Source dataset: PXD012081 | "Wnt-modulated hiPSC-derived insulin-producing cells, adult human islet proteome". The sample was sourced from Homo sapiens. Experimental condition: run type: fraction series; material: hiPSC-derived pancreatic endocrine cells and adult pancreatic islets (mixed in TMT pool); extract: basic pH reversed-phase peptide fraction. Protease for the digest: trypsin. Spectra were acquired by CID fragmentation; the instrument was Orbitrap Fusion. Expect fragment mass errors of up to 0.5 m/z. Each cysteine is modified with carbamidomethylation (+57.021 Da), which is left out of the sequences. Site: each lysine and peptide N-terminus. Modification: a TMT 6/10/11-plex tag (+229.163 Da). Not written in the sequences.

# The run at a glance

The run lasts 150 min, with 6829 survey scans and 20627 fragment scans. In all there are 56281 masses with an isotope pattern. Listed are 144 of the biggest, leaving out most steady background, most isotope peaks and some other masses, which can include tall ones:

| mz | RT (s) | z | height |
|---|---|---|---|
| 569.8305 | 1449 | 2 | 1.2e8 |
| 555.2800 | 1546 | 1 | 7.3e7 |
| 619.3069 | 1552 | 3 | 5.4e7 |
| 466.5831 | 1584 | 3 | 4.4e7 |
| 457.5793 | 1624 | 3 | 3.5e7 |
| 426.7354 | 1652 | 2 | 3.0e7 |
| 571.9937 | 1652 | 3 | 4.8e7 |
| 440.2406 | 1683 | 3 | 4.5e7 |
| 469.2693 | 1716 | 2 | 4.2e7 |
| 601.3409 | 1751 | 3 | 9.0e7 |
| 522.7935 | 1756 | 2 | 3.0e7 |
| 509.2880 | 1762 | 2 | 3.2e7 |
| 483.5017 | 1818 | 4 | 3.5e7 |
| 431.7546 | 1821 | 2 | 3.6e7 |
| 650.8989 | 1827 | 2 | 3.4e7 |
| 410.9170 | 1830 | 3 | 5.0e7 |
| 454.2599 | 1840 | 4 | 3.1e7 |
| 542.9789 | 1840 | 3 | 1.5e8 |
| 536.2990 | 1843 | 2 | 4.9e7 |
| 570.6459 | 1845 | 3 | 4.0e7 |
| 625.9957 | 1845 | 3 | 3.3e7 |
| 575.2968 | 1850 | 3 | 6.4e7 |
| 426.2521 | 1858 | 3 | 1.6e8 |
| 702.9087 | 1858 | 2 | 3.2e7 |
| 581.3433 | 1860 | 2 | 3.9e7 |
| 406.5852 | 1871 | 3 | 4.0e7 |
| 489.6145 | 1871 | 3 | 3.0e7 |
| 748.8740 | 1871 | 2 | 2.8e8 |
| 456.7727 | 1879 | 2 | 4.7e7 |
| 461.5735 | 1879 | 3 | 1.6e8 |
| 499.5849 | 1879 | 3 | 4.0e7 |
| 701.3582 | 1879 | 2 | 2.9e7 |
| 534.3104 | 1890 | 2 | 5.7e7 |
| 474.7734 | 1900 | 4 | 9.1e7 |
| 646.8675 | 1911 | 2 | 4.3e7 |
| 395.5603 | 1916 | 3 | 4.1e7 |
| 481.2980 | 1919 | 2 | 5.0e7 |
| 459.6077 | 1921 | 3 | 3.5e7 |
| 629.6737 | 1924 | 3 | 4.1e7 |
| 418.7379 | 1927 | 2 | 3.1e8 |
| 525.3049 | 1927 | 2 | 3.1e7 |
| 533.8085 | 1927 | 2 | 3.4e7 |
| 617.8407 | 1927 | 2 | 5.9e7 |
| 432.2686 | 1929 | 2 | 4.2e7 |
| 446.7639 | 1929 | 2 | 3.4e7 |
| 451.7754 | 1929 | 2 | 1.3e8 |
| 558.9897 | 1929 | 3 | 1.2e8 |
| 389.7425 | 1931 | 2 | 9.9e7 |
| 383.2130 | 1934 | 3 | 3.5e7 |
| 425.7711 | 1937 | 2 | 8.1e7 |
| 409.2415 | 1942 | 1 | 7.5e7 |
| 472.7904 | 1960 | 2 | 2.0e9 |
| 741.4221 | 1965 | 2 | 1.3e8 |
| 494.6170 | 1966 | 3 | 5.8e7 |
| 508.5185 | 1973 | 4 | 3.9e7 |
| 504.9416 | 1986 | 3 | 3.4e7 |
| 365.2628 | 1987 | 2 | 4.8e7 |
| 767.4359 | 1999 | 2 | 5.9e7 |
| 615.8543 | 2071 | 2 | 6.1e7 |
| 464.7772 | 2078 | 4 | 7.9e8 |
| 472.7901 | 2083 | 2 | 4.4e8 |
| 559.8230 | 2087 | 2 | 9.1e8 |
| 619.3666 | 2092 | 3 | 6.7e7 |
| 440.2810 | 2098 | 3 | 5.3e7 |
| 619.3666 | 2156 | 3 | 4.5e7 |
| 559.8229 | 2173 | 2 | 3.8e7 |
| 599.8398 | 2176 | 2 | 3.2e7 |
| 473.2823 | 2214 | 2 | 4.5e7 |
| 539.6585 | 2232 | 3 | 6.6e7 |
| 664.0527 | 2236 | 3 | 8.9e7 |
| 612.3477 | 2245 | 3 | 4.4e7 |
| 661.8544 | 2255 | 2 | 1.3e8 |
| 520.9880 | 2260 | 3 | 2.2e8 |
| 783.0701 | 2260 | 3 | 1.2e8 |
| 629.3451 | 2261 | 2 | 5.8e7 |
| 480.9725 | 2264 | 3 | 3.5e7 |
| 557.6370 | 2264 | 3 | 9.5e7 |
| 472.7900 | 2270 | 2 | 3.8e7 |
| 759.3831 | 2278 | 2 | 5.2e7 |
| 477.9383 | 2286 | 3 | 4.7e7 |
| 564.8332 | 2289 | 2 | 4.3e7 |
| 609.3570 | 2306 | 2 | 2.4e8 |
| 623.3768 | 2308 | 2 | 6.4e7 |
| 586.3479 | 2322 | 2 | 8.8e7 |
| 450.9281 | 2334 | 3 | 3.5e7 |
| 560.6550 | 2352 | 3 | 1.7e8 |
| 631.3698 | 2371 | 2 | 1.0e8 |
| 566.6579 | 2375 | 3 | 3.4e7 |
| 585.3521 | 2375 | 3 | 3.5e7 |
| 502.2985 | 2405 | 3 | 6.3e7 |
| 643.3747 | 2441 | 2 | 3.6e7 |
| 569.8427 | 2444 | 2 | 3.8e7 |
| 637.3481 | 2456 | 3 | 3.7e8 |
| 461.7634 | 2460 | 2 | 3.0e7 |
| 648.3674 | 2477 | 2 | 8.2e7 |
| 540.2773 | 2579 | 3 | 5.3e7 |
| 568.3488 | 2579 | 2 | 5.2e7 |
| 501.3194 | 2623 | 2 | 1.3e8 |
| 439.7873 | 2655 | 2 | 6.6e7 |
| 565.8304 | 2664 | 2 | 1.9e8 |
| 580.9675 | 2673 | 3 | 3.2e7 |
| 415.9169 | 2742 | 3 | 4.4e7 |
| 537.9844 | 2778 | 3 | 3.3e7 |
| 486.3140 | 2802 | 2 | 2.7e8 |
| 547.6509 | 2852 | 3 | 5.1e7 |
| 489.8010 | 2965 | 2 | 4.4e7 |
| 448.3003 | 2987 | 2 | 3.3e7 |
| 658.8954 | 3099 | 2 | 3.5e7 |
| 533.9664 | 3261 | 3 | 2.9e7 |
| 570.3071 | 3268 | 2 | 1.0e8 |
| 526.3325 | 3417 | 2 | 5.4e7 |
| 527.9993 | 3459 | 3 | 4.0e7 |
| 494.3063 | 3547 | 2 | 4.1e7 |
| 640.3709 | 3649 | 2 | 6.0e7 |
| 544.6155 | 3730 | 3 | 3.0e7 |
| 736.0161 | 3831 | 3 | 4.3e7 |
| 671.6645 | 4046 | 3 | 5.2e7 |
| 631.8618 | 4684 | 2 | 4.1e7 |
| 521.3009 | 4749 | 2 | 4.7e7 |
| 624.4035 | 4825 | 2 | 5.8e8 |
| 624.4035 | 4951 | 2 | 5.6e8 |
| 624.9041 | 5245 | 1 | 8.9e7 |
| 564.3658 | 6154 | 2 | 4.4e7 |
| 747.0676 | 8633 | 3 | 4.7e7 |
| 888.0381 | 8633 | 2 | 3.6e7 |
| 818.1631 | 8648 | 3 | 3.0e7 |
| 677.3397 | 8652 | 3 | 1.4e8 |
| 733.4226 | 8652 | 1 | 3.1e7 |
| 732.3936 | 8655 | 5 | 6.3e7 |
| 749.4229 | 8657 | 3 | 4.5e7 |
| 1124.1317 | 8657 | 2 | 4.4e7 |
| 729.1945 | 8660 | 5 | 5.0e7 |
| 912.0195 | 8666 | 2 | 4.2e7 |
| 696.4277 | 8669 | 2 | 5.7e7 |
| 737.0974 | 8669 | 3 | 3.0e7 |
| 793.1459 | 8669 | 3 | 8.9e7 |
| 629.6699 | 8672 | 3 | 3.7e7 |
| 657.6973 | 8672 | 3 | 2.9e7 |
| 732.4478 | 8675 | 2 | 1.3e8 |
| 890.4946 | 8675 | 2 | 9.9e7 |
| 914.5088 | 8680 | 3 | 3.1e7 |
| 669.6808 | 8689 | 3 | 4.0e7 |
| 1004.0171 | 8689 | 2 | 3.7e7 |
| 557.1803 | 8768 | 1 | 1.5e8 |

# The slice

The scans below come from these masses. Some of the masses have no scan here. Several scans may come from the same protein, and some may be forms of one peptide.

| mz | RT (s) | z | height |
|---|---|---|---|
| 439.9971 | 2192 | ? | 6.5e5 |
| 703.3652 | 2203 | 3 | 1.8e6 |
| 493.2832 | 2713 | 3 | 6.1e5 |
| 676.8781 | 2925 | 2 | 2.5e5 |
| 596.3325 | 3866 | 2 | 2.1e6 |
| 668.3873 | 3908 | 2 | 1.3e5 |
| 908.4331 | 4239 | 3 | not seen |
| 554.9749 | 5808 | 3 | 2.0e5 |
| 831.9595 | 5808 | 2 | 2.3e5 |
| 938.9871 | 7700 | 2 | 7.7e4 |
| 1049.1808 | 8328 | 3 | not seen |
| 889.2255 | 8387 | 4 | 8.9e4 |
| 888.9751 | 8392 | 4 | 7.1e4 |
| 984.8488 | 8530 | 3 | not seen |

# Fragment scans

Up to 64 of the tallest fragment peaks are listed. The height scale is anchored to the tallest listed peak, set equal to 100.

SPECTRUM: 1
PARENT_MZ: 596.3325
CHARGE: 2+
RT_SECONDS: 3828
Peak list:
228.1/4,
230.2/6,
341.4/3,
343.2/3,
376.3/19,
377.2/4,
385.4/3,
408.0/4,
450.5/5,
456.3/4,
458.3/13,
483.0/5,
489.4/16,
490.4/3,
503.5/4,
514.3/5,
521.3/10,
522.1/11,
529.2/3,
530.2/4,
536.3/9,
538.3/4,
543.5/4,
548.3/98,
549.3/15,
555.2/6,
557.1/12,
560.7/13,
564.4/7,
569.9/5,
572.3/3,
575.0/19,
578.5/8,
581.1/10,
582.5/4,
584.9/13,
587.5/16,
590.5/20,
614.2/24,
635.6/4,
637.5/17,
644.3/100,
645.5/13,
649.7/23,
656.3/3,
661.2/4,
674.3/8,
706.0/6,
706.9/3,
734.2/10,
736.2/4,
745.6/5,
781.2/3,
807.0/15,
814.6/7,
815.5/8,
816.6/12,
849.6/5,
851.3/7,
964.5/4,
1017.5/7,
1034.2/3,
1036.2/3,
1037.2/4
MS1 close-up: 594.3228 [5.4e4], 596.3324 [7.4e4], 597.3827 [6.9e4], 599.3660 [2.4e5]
Peak assignments:
mz,ion
343.2,b1
458.3,b2
529.2,b3
548.3,y4
549.3,y4 13C
587.5,parent-H2O++
644.3,b4
734.2,y6
1017.5,b7
Interpretation: LDADYPLR
Certainty: near certain, 99%
Competing matches: none
From: Density-regulated protein (DENR, O43583)

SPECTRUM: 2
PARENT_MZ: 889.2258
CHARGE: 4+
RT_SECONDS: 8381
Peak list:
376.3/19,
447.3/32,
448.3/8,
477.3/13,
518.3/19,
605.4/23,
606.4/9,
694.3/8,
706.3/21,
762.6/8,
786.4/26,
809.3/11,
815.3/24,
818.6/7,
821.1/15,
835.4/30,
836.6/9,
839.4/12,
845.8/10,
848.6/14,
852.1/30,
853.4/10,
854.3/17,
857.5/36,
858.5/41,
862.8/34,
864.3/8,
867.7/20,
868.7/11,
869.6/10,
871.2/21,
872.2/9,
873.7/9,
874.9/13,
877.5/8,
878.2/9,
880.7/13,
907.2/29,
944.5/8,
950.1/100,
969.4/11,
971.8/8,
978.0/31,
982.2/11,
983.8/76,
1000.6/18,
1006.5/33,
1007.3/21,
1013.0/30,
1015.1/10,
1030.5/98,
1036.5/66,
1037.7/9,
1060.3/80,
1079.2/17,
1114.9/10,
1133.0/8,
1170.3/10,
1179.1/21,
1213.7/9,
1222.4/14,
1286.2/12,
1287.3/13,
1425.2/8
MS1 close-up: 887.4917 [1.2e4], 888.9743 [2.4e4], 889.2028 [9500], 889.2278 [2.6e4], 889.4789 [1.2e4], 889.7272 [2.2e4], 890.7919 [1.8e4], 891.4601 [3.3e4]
Peak assignments:
mz,ion
376.3,y1
447.3,y2
448.3,y2 13C
518.3,y3
605.4,y4
606.4,y4 13C
694.3,b8++
706.3,y5
786.4,b18+++
815.3,b19+++
818.6,y6-NH3
835.4,y6
836.6,y6 13C
950.1,b22+++ or b13-NH3++
983.8,b23+++
1015.1,b14++
1030.5,b5
1036.5,b25+++
1060.3,b26+++
1079.2,b15++
1133.0,y20-NH3++
1222.4,b19++
1286.2,b20++
Interpretation: DQKLSELDDRADALQAGASQFETSAAK at M+1
Certainty: near certain, 99%
Competing matches: none
From: Vesicle-associated membrane protein 2 (VAMP2, P63027) (or a close relative)

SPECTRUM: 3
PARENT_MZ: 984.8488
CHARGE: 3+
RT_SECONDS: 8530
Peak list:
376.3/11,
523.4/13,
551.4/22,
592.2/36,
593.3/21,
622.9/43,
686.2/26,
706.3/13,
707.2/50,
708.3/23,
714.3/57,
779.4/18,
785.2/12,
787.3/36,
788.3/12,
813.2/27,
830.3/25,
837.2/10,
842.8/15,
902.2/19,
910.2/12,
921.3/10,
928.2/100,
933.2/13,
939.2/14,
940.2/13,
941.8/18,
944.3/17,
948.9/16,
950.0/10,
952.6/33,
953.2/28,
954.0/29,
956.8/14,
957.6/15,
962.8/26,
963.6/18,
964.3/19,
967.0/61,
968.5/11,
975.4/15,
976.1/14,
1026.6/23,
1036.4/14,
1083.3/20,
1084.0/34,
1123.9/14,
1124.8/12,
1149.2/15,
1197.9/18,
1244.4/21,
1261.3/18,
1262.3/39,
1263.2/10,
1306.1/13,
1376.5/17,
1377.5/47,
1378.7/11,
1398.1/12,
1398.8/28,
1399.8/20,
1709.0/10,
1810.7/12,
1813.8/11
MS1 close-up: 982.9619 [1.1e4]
Peak assignments:
mz,ion
376.3,y1
622.9,b9++
706.3,y5
779.4,b12++
787.3,b5
788.3,b5 13C
842.8,b14++
939.2,y17-H2O++
1084.0,y19++
1123.9,b19++
1197.9,y21++
1262.3,y22++
1306.1,y23++
1709.0,y15
Interpretation: LSELDDRADALQAGASQFETSAAK
Certainty: very likely, 90%
Competing matches: none
From: Vesicle-associated membrane protein 2 (VAMP2, P63027) (or a close relative)

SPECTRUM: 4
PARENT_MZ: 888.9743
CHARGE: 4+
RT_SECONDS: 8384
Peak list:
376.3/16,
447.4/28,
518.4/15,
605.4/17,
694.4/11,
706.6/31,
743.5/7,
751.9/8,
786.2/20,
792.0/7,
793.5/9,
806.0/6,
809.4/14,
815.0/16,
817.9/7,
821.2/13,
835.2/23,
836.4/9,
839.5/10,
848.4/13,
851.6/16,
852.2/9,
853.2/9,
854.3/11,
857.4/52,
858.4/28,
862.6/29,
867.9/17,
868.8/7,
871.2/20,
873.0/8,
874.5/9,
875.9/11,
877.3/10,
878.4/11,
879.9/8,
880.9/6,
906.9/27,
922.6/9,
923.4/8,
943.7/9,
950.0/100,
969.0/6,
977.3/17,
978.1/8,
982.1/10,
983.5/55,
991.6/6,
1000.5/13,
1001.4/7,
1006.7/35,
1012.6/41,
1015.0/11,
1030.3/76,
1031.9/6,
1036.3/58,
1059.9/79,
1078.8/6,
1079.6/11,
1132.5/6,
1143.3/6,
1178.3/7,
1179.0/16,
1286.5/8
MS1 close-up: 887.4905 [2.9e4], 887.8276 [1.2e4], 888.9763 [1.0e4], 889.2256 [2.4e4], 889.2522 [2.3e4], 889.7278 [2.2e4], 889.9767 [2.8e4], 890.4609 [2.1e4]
Against scan 3, the neutral mass is about 600.34 Da heavier. Recurring here: that scan's y1 and y5. Moved by the same mass, divided by the ion's charge: that scan's b14++ to 1143.3 (b17++ here).
Peak assignments:
mz,ion
376.3,y1
447.4,y2
518.4,y3
605.4,y4
694.4,b8++
706.6,y5
751.9,b9++
906.9,b21+++
943.7,b4
983.5,b23+++
1012.6,b24+++ or b5-H2O
1015.0,b14++
1036.3,b25+++
1059.9,b26+++
1143.3,b17++
1179.0,b18++
1286.5,b20++
Interpretation: DQKLSELDDRADALQAGASQFETSAAK
Certainty: near certain, 99%
Competing matches: none
From: Vesicle-associated membrane protein 2 (VAMP2, P63027) (or a close relative)

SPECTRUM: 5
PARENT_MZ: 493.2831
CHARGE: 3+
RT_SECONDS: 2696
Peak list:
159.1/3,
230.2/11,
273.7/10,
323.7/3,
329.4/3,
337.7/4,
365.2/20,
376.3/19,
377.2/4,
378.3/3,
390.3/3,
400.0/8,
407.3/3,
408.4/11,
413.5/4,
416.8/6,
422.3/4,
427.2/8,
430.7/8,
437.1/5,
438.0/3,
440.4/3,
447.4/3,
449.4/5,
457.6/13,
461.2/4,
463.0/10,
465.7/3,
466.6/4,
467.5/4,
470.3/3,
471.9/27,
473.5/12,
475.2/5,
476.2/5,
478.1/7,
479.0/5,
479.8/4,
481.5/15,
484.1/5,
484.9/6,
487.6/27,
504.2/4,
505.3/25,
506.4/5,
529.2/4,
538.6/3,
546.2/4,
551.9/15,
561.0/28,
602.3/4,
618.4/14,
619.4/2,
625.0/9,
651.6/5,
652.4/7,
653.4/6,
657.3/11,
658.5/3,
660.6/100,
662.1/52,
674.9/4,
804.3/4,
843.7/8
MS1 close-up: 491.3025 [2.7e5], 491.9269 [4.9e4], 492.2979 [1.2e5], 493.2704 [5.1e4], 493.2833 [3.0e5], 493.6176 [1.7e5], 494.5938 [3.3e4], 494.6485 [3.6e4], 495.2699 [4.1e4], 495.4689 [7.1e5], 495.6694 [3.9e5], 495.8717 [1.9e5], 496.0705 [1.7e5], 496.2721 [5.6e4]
Peak assignments:
mz,ion
159.1,imm(W)
273.7,b2++
376.3,y1
377.2,y1 13C
390.3,b1
430.7,b4++
505.3,y2
506.4,y2 13C
546.2,b2
551.9,b6++
618.4,y3
619.4,y3 13C
657.3,b3-NH3
658.5,b3-NH3 13C
804.3,y4
Interpretation: CRQWLEK
Certainty: near certain, 99%
Competing matches: none
From: Density-regulated protein (DENR, O43583)

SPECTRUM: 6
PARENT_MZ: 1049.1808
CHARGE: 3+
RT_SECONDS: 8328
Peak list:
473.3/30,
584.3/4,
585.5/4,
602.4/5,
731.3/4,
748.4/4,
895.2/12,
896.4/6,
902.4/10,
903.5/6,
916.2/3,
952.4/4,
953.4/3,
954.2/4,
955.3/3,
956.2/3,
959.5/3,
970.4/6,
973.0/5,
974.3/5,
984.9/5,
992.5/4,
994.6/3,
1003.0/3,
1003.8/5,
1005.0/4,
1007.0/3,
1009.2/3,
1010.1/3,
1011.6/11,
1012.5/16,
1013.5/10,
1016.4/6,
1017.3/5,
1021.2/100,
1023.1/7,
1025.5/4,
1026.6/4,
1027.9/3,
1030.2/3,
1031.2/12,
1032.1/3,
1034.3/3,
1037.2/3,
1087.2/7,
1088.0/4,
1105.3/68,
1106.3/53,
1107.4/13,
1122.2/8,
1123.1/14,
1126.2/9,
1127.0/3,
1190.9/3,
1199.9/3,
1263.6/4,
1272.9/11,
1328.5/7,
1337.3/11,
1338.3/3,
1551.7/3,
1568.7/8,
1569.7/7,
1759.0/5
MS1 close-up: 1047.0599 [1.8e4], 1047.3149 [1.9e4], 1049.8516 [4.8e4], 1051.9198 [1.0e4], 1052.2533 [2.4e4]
Peak assignments:
mz,ion
473.3,y2
731.3,y4
895.2,b5
896.4,b5 13C
902.4,y6
903.5,y6 13C
974.3,b6-H2O
1011.6,y17-H2O++
1021.2,y17++
1105.3,b7
1106.3,b7 13C
1122.2,b18++
1126.2,y19++
1272.9,b21++
1337.3,b22++
Interpretation: LLEYM[+15.9949]PLPPEEAEN[+0.9840]GENAGNEEPK
Certainty: toss-up, 40%
Competing matches: LLEYM[+15.9949]PLPPEEAENGENAGN[+0.9840]EEPK (long shot, 25%); LLEYM[+15.9949]PLPPEEAENGEN[+0.9840]AGNEEPK (long shot, 5%)
These differ only in where the modification sits.
From: Apoptosis inhibitor 5 (API5, Q9BZZ5), if the peptide is right

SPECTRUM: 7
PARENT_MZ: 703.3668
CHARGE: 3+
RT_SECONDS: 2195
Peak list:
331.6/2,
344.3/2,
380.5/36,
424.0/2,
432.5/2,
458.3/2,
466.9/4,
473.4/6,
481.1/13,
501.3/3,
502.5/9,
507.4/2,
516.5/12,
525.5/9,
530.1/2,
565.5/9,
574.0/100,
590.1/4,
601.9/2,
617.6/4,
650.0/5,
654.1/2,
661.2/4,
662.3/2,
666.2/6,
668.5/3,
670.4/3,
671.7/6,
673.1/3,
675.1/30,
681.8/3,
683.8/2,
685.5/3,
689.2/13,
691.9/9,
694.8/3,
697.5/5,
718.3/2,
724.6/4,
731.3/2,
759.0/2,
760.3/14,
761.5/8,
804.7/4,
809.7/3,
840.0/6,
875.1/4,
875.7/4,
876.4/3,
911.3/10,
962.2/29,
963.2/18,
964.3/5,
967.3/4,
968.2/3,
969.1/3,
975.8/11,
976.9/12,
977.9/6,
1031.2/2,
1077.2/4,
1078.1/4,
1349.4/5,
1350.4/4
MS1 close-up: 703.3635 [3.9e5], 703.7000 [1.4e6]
Peak assignments:
mz,ion
380.5,b3++ or y7++
501.3,y5
516.5,b6++
661.2,y6
662.3,y6 13C
675.1,y13++ or b9++
731.3,a3
760.3,y7
840.0,b12++
911.3,b14++
962.2,y9
963.2,y9 13C
967.3,b15++
1349.4,y13
1350.4,y13 13C
Interpretation: KGDSNAN[+0.9840]SDVCAAALR
Certainty: very likely, 95%
Competing matches: none
From: Proline-, glutamic acid- and leucine-rich protein 1 (PELP1, Q8IZL8)

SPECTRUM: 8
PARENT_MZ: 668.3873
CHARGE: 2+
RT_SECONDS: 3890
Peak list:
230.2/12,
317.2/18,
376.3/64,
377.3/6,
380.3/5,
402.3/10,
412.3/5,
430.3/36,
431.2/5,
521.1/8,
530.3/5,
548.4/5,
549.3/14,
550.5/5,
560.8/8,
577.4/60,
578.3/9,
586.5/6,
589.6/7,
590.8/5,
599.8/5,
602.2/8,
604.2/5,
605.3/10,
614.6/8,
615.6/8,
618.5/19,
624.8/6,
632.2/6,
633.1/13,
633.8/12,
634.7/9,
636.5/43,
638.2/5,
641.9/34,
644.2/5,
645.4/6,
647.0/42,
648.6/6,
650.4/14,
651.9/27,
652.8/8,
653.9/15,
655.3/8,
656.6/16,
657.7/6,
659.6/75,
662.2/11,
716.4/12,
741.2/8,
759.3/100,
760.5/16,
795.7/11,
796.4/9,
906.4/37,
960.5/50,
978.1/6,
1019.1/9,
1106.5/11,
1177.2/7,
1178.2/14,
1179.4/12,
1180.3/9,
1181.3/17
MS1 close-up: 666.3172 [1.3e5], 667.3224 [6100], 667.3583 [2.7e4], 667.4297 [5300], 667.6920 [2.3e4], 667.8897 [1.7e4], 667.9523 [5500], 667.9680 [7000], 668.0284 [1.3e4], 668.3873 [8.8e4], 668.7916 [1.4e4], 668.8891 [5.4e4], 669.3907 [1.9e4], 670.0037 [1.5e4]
Peak assignments:
mz,ion
317.2,b1
376.3,y1
377.3,y1 13C
380.3,y6++
402.3,a2
412.3,b2-H2O
430.3,b2
431.2,b2 13C
530.3,y3-H2O
548.4,y3
549.3,a3
577.4,b3
578.3,b3 13C
605.3,y4
645.4,y5-NH3
659.6,parent-H2O++
662.2,y5
759.3,y6
760.5,y6 13C
906.4,y7
960.5,b8
Interpretation: SIFPGGGDK
Certainty: near certain, 99%
Competing matches: none
From: Serine/threonine-protein kinase PAK 3 (PAK3, O75914)

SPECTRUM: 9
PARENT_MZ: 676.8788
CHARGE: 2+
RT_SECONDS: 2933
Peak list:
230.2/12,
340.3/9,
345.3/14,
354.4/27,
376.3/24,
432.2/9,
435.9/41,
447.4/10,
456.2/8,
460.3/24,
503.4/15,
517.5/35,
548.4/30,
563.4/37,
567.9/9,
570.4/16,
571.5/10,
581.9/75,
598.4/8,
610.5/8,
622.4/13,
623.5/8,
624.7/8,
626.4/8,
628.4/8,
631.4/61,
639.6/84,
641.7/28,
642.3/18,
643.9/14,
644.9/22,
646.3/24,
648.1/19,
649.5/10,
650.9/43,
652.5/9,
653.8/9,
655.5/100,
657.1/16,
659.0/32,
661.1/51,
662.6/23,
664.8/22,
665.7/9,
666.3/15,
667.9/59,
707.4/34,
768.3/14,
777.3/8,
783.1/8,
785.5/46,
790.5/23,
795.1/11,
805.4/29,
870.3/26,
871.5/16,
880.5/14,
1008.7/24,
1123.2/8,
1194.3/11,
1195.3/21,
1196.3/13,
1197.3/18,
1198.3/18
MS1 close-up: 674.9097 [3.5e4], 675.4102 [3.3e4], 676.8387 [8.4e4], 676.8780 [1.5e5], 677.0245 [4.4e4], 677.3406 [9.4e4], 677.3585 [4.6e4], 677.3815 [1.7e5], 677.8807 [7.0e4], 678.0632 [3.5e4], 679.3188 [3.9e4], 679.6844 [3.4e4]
Peak assignments:
mz,ion
345.3,b1
376.3,y1
432.2,b2
447.4,y2
548.4,y3
563.4,b3
667.9,parent-H2O++
790.5,y5
805.4,b5
1008.7,y7
Interpretation: DSMLETAK
Certainty: very likely, 90%
Competing matches: none
From: Calcineurin-binding protein cabin-1 (CABIN1, Q9Y6J0)

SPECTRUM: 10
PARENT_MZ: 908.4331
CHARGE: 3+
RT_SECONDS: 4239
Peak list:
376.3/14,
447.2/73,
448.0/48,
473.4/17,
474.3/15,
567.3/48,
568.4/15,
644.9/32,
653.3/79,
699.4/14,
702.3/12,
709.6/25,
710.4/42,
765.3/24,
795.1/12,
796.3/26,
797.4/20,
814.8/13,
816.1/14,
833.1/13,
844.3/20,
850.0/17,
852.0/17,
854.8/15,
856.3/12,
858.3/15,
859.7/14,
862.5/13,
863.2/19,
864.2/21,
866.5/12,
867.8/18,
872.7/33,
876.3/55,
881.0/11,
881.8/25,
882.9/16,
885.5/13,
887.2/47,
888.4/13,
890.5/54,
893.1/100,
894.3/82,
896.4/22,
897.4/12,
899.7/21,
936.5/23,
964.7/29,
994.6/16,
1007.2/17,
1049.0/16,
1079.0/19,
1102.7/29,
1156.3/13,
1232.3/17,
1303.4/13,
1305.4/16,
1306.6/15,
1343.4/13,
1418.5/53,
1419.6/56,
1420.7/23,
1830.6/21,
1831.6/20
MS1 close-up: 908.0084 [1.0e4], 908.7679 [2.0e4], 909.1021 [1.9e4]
Peak assignments:
mz,ion
376.3,y1 or b5++
447.2,y5++
567.3,b3
568.4,b3 13C
653.3,y9++
699.4,y3
709.6,b10++
796.3,y4
850.0,b13-H2O++
862.5,b6-H2O
876.3,y5-NH3
893.1,y5
964.7,b15++
1007.2,y6
1079.0,y16++
1156.3,b8
1303.4,b9
1305.4,y9
1306.6,y9 13C
1418.5,b10
1419.6,b10 13C
1830.6,b14
1831.6,b14 13C
Interpretation: HSIPSEM[+15.9949]EFDPNSNPPCYK
Certainty: near certain, 99%
Competing matches: none
From: DNA-directed RNA polymerase II subunit RPB7 (POLR2G, P62487)

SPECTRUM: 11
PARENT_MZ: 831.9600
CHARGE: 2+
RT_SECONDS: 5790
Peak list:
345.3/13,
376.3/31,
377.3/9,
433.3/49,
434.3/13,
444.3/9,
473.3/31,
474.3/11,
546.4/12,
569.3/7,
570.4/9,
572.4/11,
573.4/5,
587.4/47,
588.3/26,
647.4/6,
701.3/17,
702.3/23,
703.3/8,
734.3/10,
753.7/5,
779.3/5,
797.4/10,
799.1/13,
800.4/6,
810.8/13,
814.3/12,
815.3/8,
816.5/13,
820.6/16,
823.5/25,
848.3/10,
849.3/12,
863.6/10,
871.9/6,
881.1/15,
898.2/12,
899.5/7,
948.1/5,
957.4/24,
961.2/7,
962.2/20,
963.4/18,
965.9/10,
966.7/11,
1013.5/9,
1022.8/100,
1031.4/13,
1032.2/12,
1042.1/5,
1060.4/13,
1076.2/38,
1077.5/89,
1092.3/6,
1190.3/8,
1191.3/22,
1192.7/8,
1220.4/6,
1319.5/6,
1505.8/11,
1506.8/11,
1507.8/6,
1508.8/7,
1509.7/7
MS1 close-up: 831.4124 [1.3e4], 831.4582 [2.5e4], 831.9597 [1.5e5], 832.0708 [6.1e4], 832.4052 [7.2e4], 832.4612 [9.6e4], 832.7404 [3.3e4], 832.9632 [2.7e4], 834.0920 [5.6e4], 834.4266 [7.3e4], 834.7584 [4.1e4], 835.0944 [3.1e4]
Peak assignments:
mz,ion
345.3,b1
376.3,y1
377.3,y1 13C
444.3,b2
473.3,y2
474.3,y2 13C
546.4,y7++
569.3,y3-H2O
570.4,y3-NH3
572.4,b3
573.4,b3 13C
587.4,y3
701.3,b4
702.3,y4
703.3,y4 13C
797.4,y5-H2O
848.3,b5
Interpretation: DVQEFIDNPK
Certainty: near certain, 99%
Competing matches: none
From: Mitochondrial chaperone BCS1 (BCS1L, Q9Y276)

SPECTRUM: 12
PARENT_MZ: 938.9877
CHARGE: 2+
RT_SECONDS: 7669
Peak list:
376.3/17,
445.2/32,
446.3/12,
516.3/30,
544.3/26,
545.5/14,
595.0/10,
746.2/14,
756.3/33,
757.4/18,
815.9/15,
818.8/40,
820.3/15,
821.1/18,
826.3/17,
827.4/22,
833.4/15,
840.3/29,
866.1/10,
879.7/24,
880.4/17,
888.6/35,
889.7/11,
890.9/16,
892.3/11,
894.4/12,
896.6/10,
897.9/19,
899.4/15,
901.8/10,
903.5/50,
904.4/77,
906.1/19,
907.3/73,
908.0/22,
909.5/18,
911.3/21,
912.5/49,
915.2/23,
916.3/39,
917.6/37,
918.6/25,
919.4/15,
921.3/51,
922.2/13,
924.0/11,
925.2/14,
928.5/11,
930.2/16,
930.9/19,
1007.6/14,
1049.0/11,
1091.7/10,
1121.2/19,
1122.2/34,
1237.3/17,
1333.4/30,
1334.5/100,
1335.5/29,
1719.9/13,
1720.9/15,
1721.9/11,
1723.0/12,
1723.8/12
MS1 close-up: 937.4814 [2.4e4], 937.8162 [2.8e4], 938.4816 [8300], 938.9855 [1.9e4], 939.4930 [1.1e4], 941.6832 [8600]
Peak assignments:
mz,ion
376.3,y1
445.2,b2
446.3,b2 13C
516.3,a3
544.3,b3
756.3,b5
757.4,b5 13C
827.4,y4
903.5,b6
930.2,parent-H2O++
1333.4,y8
Interpretation: TNVPDFFYCQK
Certainty: very likely, 90%
Competing matches: none
From: PHD finger protein 23 (PHF23, Q9BUL5)

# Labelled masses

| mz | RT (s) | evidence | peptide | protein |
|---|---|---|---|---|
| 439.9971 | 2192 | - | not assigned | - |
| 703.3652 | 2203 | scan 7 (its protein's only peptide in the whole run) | KGDSNAN[+0.9840]SDVCAAALR | PELP1 (rests on one peptide) |
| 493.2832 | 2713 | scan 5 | CRQWLEK | DENR |
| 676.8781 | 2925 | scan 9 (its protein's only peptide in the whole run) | DSMLETAK | CABIN1 (rests on one peptide) |
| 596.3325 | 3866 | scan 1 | LDADYPLR | DENR |
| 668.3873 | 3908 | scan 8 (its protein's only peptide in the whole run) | SIFPGGGDK | PAK3 (rests on one peptide) |
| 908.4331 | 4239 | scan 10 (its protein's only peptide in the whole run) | HSIPSEM[+15.9949]EFDPNSNPPCYK | POLR2G (rests on one peptide) |
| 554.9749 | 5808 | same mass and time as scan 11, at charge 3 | DVQEFIDNPK | BCS1L |
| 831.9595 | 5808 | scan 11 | DVQEFIDNPK | BCS1L |
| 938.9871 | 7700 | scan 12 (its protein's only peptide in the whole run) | TNVPDFFYCQK | PHF23 (rests on one peptide) |
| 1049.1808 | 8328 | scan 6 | LLEYM[+15.9949]PLPPEEAEN[+0.9840]GENAGNEEPK (only a guess) | API5, if the peptide is right |
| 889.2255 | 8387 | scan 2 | DQKLSELDDRADALQAGASQFETSAAK at M+1 | VAMP2 (or a close relative) |
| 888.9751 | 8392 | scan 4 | DQKLSELDDRADALQAGASQFETSAAK | VAMP2 (or a close relative) |
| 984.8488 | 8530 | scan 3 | LSELDDRADALQAGASQFETSAAK | VAMP2 (or a close relative) |

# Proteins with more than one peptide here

- Scans 1 and 5: 2 peptides of Density-regulated protein (DENR, O43583). These scans cover residues 23-30 and 53-59 of its 198 residues.
- Scans 2, 3 and 4: 2 peptides of Vesicle-associated membrane protein 2 (VAMP2, P63027). These scans cover residues 57-83 of its 116 residues. Each could also come from a close relative.